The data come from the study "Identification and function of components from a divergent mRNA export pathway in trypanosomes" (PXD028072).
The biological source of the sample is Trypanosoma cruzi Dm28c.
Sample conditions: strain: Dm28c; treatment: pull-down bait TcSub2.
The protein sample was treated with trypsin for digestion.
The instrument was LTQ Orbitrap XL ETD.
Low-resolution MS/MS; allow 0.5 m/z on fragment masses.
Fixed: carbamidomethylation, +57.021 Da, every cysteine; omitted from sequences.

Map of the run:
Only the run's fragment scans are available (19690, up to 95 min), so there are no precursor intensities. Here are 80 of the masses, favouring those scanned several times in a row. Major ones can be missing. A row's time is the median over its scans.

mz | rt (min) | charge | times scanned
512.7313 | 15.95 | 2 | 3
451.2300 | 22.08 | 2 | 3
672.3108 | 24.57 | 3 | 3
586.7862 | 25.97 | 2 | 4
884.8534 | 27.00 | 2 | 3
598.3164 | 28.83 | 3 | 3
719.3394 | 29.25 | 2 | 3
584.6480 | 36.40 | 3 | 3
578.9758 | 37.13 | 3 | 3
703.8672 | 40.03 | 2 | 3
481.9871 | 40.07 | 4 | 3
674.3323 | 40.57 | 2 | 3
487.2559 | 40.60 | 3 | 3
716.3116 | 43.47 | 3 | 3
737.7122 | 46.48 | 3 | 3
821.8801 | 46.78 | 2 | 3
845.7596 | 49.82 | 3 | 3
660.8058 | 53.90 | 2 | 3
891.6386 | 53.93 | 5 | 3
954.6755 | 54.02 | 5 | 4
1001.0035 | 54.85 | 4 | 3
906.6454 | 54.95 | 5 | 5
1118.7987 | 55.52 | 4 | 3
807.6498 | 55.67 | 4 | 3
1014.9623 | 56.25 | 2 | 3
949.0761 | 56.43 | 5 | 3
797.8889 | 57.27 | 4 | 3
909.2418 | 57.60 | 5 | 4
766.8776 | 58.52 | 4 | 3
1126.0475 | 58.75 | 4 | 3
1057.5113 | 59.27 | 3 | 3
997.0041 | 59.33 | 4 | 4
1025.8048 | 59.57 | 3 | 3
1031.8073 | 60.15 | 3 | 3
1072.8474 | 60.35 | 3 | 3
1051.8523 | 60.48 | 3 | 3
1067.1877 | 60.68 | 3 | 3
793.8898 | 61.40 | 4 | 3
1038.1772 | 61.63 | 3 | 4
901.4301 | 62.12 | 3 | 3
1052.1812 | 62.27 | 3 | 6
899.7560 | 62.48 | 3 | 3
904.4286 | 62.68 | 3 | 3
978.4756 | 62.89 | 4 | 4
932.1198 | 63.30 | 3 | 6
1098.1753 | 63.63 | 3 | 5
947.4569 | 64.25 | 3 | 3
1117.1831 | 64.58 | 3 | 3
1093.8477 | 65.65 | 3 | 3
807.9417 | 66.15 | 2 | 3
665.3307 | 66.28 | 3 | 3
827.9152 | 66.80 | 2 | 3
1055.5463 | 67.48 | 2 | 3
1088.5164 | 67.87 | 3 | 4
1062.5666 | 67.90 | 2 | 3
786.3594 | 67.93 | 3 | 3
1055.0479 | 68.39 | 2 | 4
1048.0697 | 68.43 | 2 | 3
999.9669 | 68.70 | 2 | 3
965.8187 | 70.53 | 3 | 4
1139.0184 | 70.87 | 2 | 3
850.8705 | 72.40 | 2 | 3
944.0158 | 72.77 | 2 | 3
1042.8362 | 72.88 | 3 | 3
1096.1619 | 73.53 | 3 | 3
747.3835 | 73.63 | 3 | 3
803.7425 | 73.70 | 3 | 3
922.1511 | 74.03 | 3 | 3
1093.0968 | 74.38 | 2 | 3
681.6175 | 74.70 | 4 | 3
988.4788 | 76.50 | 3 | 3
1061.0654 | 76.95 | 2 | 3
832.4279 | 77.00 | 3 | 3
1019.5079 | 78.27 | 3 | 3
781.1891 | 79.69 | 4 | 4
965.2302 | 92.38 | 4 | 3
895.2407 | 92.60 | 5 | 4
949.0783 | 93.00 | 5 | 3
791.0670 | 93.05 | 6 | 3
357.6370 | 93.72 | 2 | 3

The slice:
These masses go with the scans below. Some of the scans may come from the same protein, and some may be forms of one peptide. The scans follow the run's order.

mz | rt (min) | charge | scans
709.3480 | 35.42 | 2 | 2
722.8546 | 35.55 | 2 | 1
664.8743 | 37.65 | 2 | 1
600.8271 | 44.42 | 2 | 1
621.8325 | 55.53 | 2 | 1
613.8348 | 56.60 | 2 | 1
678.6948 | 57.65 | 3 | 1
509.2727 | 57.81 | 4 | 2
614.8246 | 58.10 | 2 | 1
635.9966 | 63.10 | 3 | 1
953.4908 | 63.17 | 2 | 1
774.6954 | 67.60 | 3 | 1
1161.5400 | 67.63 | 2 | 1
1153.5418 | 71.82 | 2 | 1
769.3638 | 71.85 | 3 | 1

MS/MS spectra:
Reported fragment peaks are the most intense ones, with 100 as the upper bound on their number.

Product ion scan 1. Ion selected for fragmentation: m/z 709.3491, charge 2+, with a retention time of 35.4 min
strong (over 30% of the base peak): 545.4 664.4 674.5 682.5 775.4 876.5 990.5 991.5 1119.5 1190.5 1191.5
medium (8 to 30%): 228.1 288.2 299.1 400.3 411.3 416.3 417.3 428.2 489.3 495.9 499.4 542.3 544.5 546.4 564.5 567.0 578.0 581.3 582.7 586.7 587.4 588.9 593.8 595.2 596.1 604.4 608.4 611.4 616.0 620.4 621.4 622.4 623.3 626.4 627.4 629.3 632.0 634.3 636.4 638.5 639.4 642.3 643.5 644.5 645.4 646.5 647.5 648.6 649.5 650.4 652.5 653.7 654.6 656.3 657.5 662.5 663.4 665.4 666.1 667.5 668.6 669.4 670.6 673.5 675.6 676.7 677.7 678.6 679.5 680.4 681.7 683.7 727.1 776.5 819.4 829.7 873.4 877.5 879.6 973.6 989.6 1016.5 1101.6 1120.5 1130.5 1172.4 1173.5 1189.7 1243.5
First choice: NIAENTTEQQ[Deamidated]LR, fair / NIAENTTEQ[Deamidated]QLR, speculative
Too few site-determining ions to place the modification firmly.
Assigned peaks, taking the likeliest candidate: 228.1 (b2) | 288.2 (y2) | 299.1 (b3) | 400.3 (a4 or y3-NH3) | 411.3 (b4-NH3) | 417.3 (y3) | 428.2 (b4) | 542.3 (b5) | 545.4 (y4) | 546.4 (y4 M+1) | 652.5 (y11++) | 656.3 (y5-H2O) | 674.5 (y5) | 775.4 (y6) | 776.5 (y6 M+1) | 873.4 (b8) | 876.5 (y7) | 877.5 (y7 M+1) | 990.5 (y8) | 991.5 (y8 M+1) | 1119.5 (y9) | 1120.5 (y9 M+1) | 1130.5 (b10) | 1190.5 (y10) | 1191.5 (y10 M+1) | 1243.5 (b11)

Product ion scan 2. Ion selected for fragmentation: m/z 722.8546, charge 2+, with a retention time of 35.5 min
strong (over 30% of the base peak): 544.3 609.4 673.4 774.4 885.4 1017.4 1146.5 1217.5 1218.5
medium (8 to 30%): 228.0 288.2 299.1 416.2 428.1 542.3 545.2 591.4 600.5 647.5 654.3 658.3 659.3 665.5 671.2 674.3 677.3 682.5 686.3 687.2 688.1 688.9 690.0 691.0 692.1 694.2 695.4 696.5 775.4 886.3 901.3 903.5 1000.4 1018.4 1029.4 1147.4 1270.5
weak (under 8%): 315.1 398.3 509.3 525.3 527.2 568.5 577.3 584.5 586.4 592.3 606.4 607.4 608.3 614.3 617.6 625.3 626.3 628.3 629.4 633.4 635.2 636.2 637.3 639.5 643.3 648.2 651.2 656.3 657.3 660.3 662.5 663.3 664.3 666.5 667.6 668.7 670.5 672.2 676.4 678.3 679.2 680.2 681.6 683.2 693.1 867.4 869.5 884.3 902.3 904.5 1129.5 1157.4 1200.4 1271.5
First choice: NIAENT[Formyl]TEQQLR, good
Assigned peaks: 228.0 (b2) | 288.2 (y2) | 299.1 (b3) | 398.3 (y3-H2O) | 416.2 (y3) | 428.1 (b4) | 509.3 (y8++) | 525.3 (b5-NH3) | 527.2 (y4-NH3) | 542.3 (b5) | 544.3 (y4) | 545.2 (y4 M+1) | 609.4 (y10++) | 654.3 (b6-NH3) | 656.3 (y5-NH3) | 671.2 (b6) | 672.2 (b6 M+1) | 673.4 (y5) | 674.3 (y5 M+1) | 774.4 (y6) | 775.4 (y6 M+1) | 884.3 (b8-NH3) | 901.3 (b8) | 902.3 (b8 M+1) | 903.5 (y7) | 904.5 (y7 M+1) | 1000.4 (y8-NH3) | 1017.4 (y8) | 1018.4 (y8 M+1) | 1029.4 (b9) | 1146.5 (y9) | 1147.4 (y9 M+1) | 1157.4 (b10) | 1200.4 (y10-NH3) | 1217.5 (y10) | 1218.5 (y10 M+1) | 1270.5 (b11) | 1271.5 (b11 M+1)

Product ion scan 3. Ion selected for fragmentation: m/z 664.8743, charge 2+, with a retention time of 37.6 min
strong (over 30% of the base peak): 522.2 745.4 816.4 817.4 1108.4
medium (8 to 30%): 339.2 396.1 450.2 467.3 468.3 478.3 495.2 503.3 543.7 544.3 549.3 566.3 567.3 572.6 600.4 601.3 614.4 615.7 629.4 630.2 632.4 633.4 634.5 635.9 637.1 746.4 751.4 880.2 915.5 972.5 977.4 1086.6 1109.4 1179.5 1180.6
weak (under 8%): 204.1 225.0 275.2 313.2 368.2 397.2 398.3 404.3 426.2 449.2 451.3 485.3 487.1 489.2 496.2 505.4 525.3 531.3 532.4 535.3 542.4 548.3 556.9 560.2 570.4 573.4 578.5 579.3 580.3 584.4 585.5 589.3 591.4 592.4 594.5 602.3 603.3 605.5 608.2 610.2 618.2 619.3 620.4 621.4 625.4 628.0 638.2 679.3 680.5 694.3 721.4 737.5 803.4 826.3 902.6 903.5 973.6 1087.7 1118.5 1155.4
First choice: ELNGVAIEVEKK, firm
Assigned peaks: 225.0 (b2-H2O) | 275.2 (y2) | 339.2 (b3-H2O) | 396.1 (b4-H2O) | 404.3 (y3) | 495.2 (b5-H2O) | 503.3 (y4) | 543.7 (y10++) | 566.3 (b6-H2O) | 567.3 (b6-NH3) | 600.4 (y11++) | 614.4 (y5-H2O) | 632.4 (y5) | 633.4 (y5 M+1) | 679.3 (b7-H2O) | 745.4 (y6) | 746.4 (y6 M+1) | 816.4 (y7) | 817.4 (y7 M+1) | 915.5 (y8) | 972.5 (y9) | 973.6 (y9 M+1) | 1086.6 (y10) | 1087.7 (y10 M+1)

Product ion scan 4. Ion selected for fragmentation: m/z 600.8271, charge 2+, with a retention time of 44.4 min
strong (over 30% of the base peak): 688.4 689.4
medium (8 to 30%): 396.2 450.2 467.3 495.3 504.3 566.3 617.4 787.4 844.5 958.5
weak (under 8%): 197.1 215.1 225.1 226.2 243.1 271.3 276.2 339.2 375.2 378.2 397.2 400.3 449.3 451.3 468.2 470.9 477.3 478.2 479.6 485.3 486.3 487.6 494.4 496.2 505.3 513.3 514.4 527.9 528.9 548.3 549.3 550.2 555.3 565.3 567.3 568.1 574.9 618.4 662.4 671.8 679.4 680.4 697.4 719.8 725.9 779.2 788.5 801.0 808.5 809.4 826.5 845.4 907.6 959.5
Compared with scan 3, this peptide measures about 128.09 Da lighter. Shifted by that mass: scan 3's y3 to 276.2 (y2 here), y4 to 375.2 (y3 here), y5 to 504.3 (y4 here), y6 to 617.4 (y5 here), y7 to 688.4 (y6 here).
First choice: ELNGVAIEVEK, firm
Assigned peaks: 215.1 (a2) | 243.1 (b2) | 276.2 (y2) | 339.2 (b3-H2O) | 375.2 (y3) | 396.2 (b4-H2O) | 486.3 (y4-H2O) | 495.3 (b5-H2O) | 504.3 (y4) | 505.3 (y4 M+1) | 513.3 (b5) | 514.4 (b5 M+1) | 566.3 (b6-H2O) | 617.4 (y5) | 618.4 (y5 M+1) | 679.4 (b7-H2O) | 688.4 (y6) | 689.4 (y6 M+1) | 697.4 (b7) | 787.4 (y7) | 788.5 (y7 M+1) | 809.4 (b8-NH3) | 844.5 (y8) | 845.4 (y8 M+1) | 958.5 (y9) | 959.5 (y9 M+1)

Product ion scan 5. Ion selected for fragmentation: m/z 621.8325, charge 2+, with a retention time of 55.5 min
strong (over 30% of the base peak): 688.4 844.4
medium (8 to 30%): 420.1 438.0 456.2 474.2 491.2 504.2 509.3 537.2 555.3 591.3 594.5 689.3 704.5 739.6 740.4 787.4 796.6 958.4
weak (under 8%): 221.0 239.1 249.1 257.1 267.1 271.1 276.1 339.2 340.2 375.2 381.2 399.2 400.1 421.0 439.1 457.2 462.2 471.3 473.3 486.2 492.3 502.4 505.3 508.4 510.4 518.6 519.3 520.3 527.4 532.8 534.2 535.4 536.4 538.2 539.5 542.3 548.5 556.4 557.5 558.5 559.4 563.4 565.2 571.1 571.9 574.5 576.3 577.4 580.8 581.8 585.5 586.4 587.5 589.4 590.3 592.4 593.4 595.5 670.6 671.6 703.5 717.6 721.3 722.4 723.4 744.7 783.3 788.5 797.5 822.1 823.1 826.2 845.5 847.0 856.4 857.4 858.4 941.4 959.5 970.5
Compared with scan 4, this peptide measures about 42.01 Da heavier. Shared peaks include that scan's y2, y3, y4, y6, y7, y8 and y9. Shifted by that mass: scan 4's b5 to 555.3.
First choice: [Acetyl]-ELNGVAIEVEK, fair
Assigned peaks: 267.1 (b2-H2O) | 276.1 (y2) | 375.2 (y3) | 381.2 (b3-H2O) | 399.2 (b3) | 438.0 (b4-H2O) | 456.2 (b4) | 457.2 (b4 M+1) | 486.2 (y4-H2O) | 504.2 (y4) | 505.3 (y4 M+1) | 537.2 (b5-H2O) | 555.3 (b5) | 556.4 (b5 M+1) | 688.4 (y6) | 689.3 (y6 M+1) | 721.3 (b7-H2O) | 787.4 (y7) | 788.5 (y7 M+1) | 844.4 (y8) | 845.5 (y8 M+1) | 941.4 (y9-NH3) | 958.4 (y9) | 959.5 (y9 M+1)

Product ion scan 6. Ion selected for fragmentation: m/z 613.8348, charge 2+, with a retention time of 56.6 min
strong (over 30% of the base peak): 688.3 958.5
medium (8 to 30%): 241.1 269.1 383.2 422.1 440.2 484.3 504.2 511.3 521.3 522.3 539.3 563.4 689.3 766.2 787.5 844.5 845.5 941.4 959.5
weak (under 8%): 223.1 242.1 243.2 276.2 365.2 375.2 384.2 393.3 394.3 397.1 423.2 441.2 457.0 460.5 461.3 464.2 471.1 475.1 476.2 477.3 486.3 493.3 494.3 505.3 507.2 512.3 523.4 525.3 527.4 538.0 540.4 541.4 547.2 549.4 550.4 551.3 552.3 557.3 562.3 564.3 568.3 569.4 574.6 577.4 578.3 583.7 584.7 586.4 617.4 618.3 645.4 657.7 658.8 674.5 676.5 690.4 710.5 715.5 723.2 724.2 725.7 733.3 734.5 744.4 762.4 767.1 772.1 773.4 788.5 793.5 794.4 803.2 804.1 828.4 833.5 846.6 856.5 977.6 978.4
Against scan 4, this peptide measures about 26.02 Da heavier. Recurring here: scan 4's y2, y3, y4, y5, y6, y7, y8 and y9. Shifted by that mass: scan 4's b2 to 269.1, b5 to 539.3.
First choice: [Delta:H(2)C(2)]-ELNGVAIEVEK, fair
Assigned peaks: 241.1 (a2) | 269.1 (b2) | 276.2 (y2) | 365.2 (b3-H2O) | 375.2 (y3) | 383.2 (b3) | 384.2 (b3 M+1) | 422.1 (b4-H2O) | 440.2 (b4) | 441.2 (b4 M+1) | 504.2 (y4) | 505.3 (y4 M+1) | 511.3 (a5) | 521.3 (b5-H2O) | 539.3 (b5) | 540.4 (b5 M+1) | 617.4 (y5) | 618.3 (y5 M+1) | 688.3 (y6) | 689.3 (y6 M+1) | 787.5 (y7) | 788.5 (y7 M+1) | 844.5 (y8) | 845.5 (y8 M+1) | 941.4 (y9-NH3) | 958.5 (y9) | 959.5 (y9 M+1)

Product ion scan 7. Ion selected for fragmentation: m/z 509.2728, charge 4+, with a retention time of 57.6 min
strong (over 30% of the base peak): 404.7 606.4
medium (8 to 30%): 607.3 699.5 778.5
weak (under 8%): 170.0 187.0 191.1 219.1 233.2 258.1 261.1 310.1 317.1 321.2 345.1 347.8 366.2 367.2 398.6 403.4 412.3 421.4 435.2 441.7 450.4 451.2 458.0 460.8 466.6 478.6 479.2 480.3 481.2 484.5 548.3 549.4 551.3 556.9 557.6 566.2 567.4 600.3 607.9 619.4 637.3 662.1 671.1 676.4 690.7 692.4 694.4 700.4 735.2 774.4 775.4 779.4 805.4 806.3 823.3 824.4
First choice: AFFLSAGEPVDVFIHEKK, firm
Assigned peaks: 191.1 (a2) | 219.1 (b2) | 366.2 (b3) | 367.2 (b3 M+1) | 404.7 (y10+++) | 479.2 (b4) | 480.3 (b4 M+1) | 548.3 (b5-H2O) | 549.4 (b5-H2O M+1) | 566.2 (b5) | 606.4 (y10++) | 699.5 (y12++) | 778.5 (y14++) | 805.4 (b8-H2O) | 806.3 (b8-H2O M+1) | 823.3 (b8) | 824.4 (b8 M+1)

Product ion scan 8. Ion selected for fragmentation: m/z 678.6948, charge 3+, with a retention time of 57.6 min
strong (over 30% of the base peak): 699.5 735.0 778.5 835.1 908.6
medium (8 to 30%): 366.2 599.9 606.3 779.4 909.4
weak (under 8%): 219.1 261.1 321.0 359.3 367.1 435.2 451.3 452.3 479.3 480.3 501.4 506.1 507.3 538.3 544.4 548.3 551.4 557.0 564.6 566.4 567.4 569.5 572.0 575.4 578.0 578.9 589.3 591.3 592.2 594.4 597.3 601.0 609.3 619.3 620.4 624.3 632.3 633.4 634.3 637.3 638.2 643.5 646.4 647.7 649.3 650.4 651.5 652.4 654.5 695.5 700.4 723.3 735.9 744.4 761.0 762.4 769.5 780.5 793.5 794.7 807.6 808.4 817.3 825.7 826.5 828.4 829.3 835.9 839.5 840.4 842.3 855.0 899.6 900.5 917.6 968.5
Same neutral mass as scan 7, at another charge and at about the same time. Recurring here: scan 7's b2, b3, b4, b5, y12++ and y14++.
First choice: AFFLSAGEPVDVFIHEKK, good
Assigned peaks: 219.1 (b2) | 366.2 (b3) | 367.1 (b3 M+1) | 479.3 (b4) | 566.4 (b5) | 567.4 (b5 M+1) | 599.9 (y16-H2O+++) | 606.3 (y10++ or y16+++) | 619.3 (b6-H2O) | 620.4 (b6-H2O M+1) | 637.3 (b6) | 638.2 (b6 M+1) | 699.5 (y12++) | 735.0 (y13++) | 769.5 (y14-H2O++) | 778.5 (y14++) | 835.1 (y15++) | 899.6 (y16-H2O++) | 908.6 (y16++)

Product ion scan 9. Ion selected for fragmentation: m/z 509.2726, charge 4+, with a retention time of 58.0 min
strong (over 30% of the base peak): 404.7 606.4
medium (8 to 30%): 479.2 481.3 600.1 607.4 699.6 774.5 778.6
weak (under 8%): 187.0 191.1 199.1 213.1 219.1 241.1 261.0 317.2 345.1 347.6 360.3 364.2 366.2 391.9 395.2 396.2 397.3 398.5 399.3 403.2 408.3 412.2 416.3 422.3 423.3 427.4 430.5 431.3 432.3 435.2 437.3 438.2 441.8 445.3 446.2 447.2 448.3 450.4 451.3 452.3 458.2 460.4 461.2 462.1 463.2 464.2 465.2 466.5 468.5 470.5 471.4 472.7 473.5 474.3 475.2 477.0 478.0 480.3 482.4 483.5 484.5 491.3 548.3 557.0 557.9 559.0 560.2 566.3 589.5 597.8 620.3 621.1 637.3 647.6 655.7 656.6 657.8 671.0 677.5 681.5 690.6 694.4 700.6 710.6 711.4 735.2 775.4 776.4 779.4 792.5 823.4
The same precursor as scan 7 and at about the same time. The peaks in common include scan 7's b3, b4, b5, b8, y10++, y10+++, y12++ and y14++.
First choice: AFFLSAGEPVDVFIHEKK, firm
Assigned peaks: 219.1 (b2) | 366.2 (b3) | 404.7 (y10+++) | 479.2 (b4) | 566.3 (b5) | 600.1 (y16-H2O+++) | 606.4 (y10++) | 694.4 (b7) | 699.6 (y12++) | 778.6 (y14++) | 823.4 (b8)

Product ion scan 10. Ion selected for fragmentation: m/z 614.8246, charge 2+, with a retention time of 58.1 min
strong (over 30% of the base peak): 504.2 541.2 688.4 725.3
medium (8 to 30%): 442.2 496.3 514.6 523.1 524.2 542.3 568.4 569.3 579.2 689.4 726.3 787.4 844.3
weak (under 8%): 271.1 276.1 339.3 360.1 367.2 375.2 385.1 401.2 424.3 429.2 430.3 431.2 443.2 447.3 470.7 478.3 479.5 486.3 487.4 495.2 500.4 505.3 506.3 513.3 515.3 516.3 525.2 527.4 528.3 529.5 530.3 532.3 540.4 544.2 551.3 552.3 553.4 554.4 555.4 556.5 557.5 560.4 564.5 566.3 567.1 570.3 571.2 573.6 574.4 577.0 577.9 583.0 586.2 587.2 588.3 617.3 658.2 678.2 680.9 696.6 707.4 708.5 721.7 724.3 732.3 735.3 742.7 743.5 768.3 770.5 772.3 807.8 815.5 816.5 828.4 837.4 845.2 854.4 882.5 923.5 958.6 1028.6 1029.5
Relative to scan 4, the neutral mass is about 28.00 Da heavier. Recurring here: scan 4's y2, y3, y4, y5, y6, y7 and y8. Moved by the same mass: that scan's b2 to 271.1, b5 to 541.2, b7 to 725.3.
First choice: [Formyl]-ELNGVAIEVEK, good
Assigned peaks: 271.1 (b2) | 276.1 (y2) | 367.2 (b3-H2O) | 375.2 (y3) | 385.1 (b3) | 442.2 (b4) | 443.2 (b4 M+1) | 486.3 (y4-H2O) | 504.2 (y4) | 505.3 (y4 M+1) | 523.1 (b5-H2O) | 524.2 (b5-NH3) | 525.2 (b5-NH3 M+1) | 541.2 (b5) | 542.3 (b5 M+1) | 617.3 (y5) | 688.4 (y6) | 689.4 (y6 M+1) | 707.4 (b7-H2O) | 725.3 (b7) | 726.3 (b7 M+1) | 787.4 (y7) | 837.4 (b8-NH3) | 844.3 (y8) | 845.2 (y8 M+1) | 854.4 (b8)

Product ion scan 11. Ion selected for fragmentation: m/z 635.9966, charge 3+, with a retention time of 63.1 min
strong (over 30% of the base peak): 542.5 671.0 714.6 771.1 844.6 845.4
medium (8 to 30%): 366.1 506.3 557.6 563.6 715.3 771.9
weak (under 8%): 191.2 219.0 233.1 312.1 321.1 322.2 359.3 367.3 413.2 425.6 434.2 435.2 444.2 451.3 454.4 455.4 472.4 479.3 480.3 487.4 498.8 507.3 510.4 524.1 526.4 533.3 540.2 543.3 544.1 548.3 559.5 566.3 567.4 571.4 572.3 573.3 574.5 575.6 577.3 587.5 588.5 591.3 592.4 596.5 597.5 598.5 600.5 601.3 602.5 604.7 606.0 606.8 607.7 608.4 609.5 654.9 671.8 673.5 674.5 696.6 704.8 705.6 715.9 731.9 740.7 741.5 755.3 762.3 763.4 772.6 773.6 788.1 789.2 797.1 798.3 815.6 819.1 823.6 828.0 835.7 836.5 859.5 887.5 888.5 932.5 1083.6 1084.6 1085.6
Relative to scan 9, the neutral mass is about 128.09 Da lighter. Shared peaks include scan 9's b2, b3, b4 and b5. Moved by the same mass, divided by the ion's charge: scan 9's y10++ to 542.5 (y9++ here), y14++ to 714.6 (y13++ here).
First choice: AFFLSAGEPVDVFIHEK, firm
Assigned peaks: 191.2 (a2) | 219.0 (b2) | 366.1 (b3) | 367.3 (b3 M+1) | 413.2 (y3) | 479.3 (b4) | 480.3 (b4 M+1) | 542.5 (y9++) | 557.6 (y15-H2O+++ or y15-NH3+++) | 563.6 (y15+++) | 566.3 (b5) | 606.8 (y10++) | 671.0 (y12++) | 673.5 (y5) | 674.5 (y5 M+1) | 714.6 (y13++) | 771.1 (y14++) | 772.6 (y6) | 773.6 (y6 M+1) | 844.6 (y15++) | 887.5 (y7) | 888.5 (y7 M+1) | 1083.6 (y9)

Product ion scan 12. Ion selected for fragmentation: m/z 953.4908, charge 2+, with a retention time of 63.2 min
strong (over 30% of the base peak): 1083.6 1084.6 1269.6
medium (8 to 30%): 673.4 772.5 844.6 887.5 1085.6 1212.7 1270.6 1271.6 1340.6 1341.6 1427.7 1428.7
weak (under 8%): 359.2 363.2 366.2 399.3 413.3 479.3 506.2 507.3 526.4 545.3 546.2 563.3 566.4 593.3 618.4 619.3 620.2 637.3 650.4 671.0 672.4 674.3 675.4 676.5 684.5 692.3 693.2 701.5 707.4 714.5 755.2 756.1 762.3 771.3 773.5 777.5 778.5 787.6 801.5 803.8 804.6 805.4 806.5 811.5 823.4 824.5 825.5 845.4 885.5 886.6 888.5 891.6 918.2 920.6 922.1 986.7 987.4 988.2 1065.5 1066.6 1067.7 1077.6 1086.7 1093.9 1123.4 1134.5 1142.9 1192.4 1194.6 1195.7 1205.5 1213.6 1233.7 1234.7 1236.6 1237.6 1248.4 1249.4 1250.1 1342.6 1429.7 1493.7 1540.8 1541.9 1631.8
Same neutral mass as scan 11, in a different charge state and at about the same time. Recurring here: that scan's b4, b5, y3, y5, y6, y7, y9 and y15++.
First choice: AFFLSAGEPVDVFIHEK, firm
Assigned peaks: 366.2 (b3) | 413.3 (y3) | 479.3 (b4) | 526.4 (y4) | 566.4 (b5) | 619.3 (b6-H2O) | 637.3 (b6) | 673.4 (y5) | 674.3 (y5 M+1) | 676.5 (b7-H2O) | 772.5 (y6) | 773.5 (y6 M+1) | 805.4 (b8-H2O) | 806.5 (b8-H2O M+1) | 823.4 (b8) | 824.5 (b8 M+1) | 844.6 (y15++) | 887.5 (y7) | 888.5 (y7 M+1) | 920.6 (b9) | 986.7 (y8) | 1065.5 (y9-H2O) | 1066.6 (y9-NH3) | 1083.6 (y9) | 1084.6 (y9 M+1) | 1134.5 (b11) | 1194.6 (y10-H2O) | 1212.7 (y10) | 1213.6 (y10 M+1) | 1233.7 (b12) | 1234.7 (b12 M+1) | 1269.6 (y11) | 1270.6 (y11 M+1) | 1340.6 (y12) | 1341.6 (y12 M+1) | 1427.7 (y13) | 1428.7 (y13 M+1) | 1493.7 (b14) | 1540.8 (y14) | 1541.9 (y14 M+1)

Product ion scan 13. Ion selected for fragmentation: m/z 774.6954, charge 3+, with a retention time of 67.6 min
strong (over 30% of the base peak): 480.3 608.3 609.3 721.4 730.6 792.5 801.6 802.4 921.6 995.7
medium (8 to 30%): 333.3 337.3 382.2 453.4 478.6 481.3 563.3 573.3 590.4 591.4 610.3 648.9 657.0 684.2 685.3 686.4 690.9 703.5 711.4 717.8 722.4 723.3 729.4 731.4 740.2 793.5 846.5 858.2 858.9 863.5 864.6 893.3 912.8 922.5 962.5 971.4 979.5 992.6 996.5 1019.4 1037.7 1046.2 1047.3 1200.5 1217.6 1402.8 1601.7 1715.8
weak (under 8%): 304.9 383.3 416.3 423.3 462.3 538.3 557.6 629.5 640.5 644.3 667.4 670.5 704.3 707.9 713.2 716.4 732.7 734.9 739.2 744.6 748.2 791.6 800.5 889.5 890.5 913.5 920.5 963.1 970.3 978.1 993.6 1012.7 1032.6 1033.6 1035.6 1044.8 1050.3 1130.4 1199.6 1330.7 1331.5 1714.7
First choice: YAFVGFDNTDSLEAALQM[Oxidation]TGR, firm
Assigned peaks: 304.9 (y5++) | 333.3 (y3) | 382.2 (b3) | 383.3 (b3 M+1) | 462.3 (y4-H2O) | 480.3 (y4) | 538.3 (b5) | 590.4 (y5-H2O) | 608.3 (y5) | 657.0 (b12-H2O++) | 667.4 (b6-H2O) | 685.3 (b6) | 703.5 (y6-H2O) | 721.4 (y6) | 722.4 (y6 M+1) | 730.6 (b13++) | 792.5 (y7) | 793.5 (y7 M+1) | 800.5 (b7) | 801.6 (b15++) | 846.5 (y8-NH3) | 858.2 (b16++) | 863.5 (y8) | 893.3 (y16++) | 921.6 (y17++) | 971.4 (y18++) | 992.6 (y9) | 993.6 (y9 M+1) | 995.7 (b18++) | 1035.6 (y19-H2O++) | 1044.8 (y19++) | 1046.2 (b19++) | 1130.4 (b10) | 1199.6 (b11-H2O) | 1200.5 (b11-NH3) | 1217.6 (b11) | 1330.7 (b12) | 1601.7 (b15) | 1714.7 (b16)

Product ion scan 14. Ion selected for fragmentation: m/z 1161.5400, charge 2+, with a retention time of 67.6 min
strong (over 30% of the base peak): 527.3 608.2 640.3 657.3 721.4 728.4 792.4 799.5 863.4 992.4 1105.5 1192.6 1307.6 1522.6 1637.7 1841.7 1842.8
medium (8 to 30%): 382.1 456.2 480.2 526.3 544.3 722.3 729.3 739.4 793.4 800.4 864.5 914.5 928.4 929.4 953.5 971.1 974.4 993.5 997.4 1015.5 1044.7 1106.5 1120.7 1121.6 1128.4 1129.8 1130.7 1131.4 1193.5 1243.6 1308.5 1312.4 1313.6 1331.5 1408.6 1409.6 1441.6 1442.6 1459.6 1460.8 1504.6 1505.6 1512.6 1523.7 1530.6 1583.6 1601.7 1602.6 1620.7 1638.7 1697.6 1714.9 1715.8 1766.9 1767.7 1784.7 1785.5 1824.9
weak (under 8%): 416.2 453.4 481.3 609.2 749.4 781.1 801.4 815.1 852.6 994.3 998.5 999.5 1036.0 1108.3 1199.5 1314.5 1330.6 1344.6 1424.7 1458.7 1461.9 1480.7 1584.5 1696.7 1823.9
Same neutral mass as scan 13, at another charge and at about the same time. Shared peaks include scan 13's y4, y5, y6, y7, y8, y9, y18++ and y19++.
First choice: YAFVGFDNTDSLEAALQM[Oxidation]TGR, firm
Assigned peaks: 382.1 (b3) | 480.2 (y4) | 608.2 (y5) | 609.2 (y5 M+1) | 657.3 (a6) | 721.4 (y6) | 722.3 (y6 M+1) | 792.4 (y7) | 793.4 (y7 M+1) | 863.4 (y8) | 864.5 (y8 M+1) | 971.1 (y18++) | 974.4 (y9-H2O) | 992.4 (y9) | 993.5 (y9 M+1) | 997.4 (b9-H2O) | 1015.5 (b9) | 1044.7 (y19++) | 1105.5 (y10) | 1106.5 (y10 M+1) | 1192.6 (y11) | 1193.5 (y11 M+1) | 1199.5 (b11-H2O) | 1307.6 (y12) | 1308.5 (y12 M+1) | 1312.4 (b12-H2O) | 1313.6 (b12-NH3) | 1314.5 (b12-NH3 M+1) | 1330.6 (b12) | 1408.6 (y13) | 1409.6 (y13 M+1) | 1441.6 (b13-H2O) | 1442.6 (b13-H2O M+1) | 1459.6 (b13) | 1460.8 (b13 M+1) | 1504.6 (y14-H2O) | 1505.6 (y14-NH3) | 1512.6 (b14-H2O) | 1522.6 (y14) | 1523.7 (y14 M+1) | 1530.6 (b14) | 1601.7 (b15) | 1602.6 (b15 M+1) | 1637.7 (y15) | 1638.7 (y15 M+1) | 1696.7 (b16-H2O) | 1714.9 (b16) | 1715.8 (b16 M+1) | 1784.7 (y16) | 1785.5 (y16 M+1) | 1823.9 (y17-H2O) | 1841.7 (y17)

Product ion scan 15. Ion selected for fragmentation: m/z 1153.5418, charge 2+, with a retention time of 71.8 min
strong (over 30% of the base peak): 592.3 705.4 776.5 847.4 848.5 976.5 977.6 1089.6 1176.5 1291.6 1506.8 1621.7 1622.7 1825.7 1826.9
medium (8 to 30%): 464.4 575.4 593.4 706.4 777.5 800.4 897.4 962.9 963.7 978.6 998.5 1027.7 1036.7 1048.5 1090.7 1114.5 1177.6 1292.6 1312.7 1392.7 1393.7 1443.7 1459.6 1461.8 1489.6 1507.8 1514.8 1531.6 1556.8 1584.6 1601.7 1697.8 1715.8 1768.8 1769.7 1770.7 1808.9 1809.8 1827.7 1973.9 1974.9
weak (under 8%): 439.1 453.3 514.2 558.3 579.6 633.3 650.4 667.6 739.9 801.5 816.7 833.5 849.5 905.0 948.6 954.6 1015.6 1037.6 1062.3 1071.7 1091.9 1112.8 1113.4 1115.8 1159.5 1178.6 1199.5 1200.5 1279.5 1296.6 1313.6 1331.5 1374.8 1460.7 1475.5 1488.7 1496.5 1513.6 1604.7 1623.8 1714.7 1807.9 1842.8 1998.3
Relative to scan 13, the neutral mass is about 16.00 Da lighter. The peaks in common include that scan's b7, b15 and b16. Shifted by that mass: scan 13's y4 to 464.4, y5 to 592.3, y6 to 705.4, y7 to 776.5, y8 to 847.4.
First choice: YAFVGFDNTDSLEAALQMTGR, firm
Assigned peaks: 453.3 (a4) | 464.4 (y4) | 575.4 (y5-NH3) | 592.3 (y5) | 593.4 (y5 M+1) | 705.4 (y6) | 706.4 (y6 M+1) | 776.5 (y7) | 777.5 (y7 M+1) | 800.4 (b7) | 801.5 (b7 M+1) | 847.4 (y8) | 848.5 (y8 M+1) | 897.4 (b8-NH3) | 962.9 (y18++) | 976.5 (y9) | 977.6 (y9 M+1) | 998.5 (b9-NH3) | 1027.7 (y19-H2O++) | 1036.7 (y19++) | 1089.6 (y10) | 1090.7 (y10 M+1) | 1113.4 (b10-NH3) | 1159.5 (y11-NH3) | 1176.5 (y11) | 1177.6 (y11 M+1) | 1199.5 (b11-H2O) | 1200.5 (b11-NH3) | 1291.6 (y12) | 1292.6 (y12 M+1) | 1312.7 (b12-H2O) | 1374.8 (y13-H2O) | 1392.7 (y13) | 1393.7 (y13 M+1) | 1459.6 (b13) | 1460.7 (b13 M+1) | 1488.7 (y14-H2O) | 1489.6 (y14-NH3) | 1506.8 (y14) | 1507.8 (y14 M+1) | 1513.6 (b14-NH3) | 1584.6 (b15-NH3) | 1601.7 (b15) | 1604.7 (y15-NH3) | 1621.7 (y15) | 1622.7 (y15 M+1) | 1697.8 (b16-NH3) | 1714.7 (b16) | 1768.8 (y16) | 1807.9 (y17-H2O) | 1808.9 (y17-NH3) | 1809.8 (y17-NH3 M+1) | 1825.7 (y17) | 1826.9 (y17 M+1) | 1842.8 (b17) | 1973.9 (b18) | 1974.9 (b18 M+1)

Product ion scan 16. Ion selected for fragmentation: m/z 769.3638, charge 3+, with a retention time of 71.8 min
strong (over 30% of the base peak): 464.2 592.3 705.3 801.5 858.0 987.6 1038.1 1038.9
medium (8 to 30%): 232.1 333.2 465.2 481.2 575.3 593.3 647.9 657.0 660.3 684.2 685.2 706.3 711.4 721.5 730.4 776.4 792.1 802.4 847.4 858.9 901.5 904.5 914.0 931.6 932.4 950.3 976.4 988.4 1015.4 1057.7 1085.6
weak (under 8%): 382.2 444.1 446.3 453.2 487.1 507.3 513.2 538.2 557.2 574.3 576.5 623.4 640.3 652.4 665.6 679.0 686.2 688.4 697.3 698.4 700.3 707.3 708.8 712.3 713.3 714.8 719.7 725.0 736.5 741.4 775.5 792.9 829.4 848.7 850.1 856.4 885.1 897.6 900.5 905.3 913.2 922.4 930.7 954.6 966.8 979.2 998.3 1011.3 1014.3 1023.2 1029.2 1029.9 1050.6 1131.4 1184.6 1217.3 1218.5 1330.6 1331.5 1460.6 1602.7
Same neutral mass as scan 15, at another charge and at about the same time. The peaks in common include scan 15's y4, y5, y6, y7, y8 and y9.
First choice: YAFVGFDNTDSLEAALQMTGR, firm
Assigned peaks: 232.1 (y2) | 333.2 (y3) | 382.2 (b3) | 453.2 (a4) | 464.2 (y4) | 465.2 (y4 M+1) | 481.2 (b4) | 538.2 (b5) | 574.3 (y5-H2O) | 575.3 (y5-NH3) | 592.3 (y5) | 593.3 (y5 M+1) | 657.0 (b12-H2O++) | 685.2 (b6) | 686.2 (b6 M+1) | 705.3 (y6) | 706.3 (y6 M+1) | 721.5 (b13-H2O++) | 730.4 (b13++) | 776.4 (y7) | 801.5 (b15++) | 829.4 (y8-H2O) | 847.4 (y8) | 858.0 (b16++) | 885.1 (y16++) | 904.5 (y17-H2O++) | 976.4 (y9) | 987.6 (b18++) | 1015.4 (b9) | 1038.1 (b19++) | 1057.7 (b20-H2O++) | 1330.6 (b12) | 1331.5 (b12 M+1)

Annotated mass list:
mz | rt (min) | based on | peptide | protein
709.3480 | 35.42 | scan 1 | NIAENTTEQQ[Deamidated]LR (site uncertain) | Putative RNA-binding protein (A0A2V2VVN6)
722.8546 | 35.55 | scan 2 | NIAENT[Formyl]TEQQLR | Putative RNA-binding protein (A0A2V2VVN6)
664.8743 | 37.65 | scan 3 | ELNGVAIEVEKK | Putative RNA-binding protein (A0A2V2VVN6)
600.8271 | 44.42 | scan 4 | ELNGVAIEVEK | Putative RNA-binding protein (A0A2V2VVN6)
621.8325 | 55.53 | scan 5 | [Acetyl]-ELNGVAIEVEK (uncertain) | Putative RNA-binding protein (A0A2V2VVN6), if the peptide is right
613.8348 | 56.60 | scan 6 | [Delta:H(2)C(2)]-ELNGVAIEVEK (uncertain) | Putative RNA-binding protein (A0A2V2VVN6), if the peptide is right
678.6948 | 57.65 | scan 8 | AFFLSAGEPVDVFIHEKK | Putative RNA-binding protein (A0A2V2VVN6)
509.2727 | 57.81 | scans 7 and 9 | AFFLSAGEPVDVFIHEKK | Putative RNA-binding protein (A0A2V2VVN6)
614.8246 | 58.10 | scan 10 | [Formyl]-ELNGVAIEVEK | Putative RNA-binding protein (A0A2V2VVN6)
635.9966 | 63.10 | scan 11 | AFFLSAGEPVDVFIHEK | Putative RNA-binding protein (A0A2V2VVN6)
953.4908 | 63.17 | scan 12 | AFFLSAGEPVDVFIHEK | Putative RNA-binding protein (A0A2V2VVN6)
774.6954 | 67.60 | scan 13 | YAFVGFDNTDSLEAALQM[Oxidation]TGR | Putative RNA-binding protein (A0A2V2VVN6)
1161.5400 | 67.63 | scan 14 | YAFVGFDNTDSLEAALQM[Oxidation]TGR | Putative RNA-binding protein (A0A2V2VVN6)
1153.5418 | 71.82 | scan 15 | YAFVGFDNTDSLEAALQMTGR | Putative RNA-binding protein (A0A2V2VVN6)
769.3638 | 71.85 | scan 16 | YAFVGFDNTDSLEAALQMTGR | Putative RNA-binding protein (A0A2V2VVN6)

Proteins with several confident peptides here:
- Scans 1, 2, 3, 4, 7, 8, 9, 10, 11, 12, 13, 14, 15 and 16: 6 peptides of Putative RNA-binding protein (C4B63_9g235, A0A2V2VVN6). These scans cover residues 125-136, 156-188 and 217-234 of its 417 residues. Scans 5 and 6 may belong here too.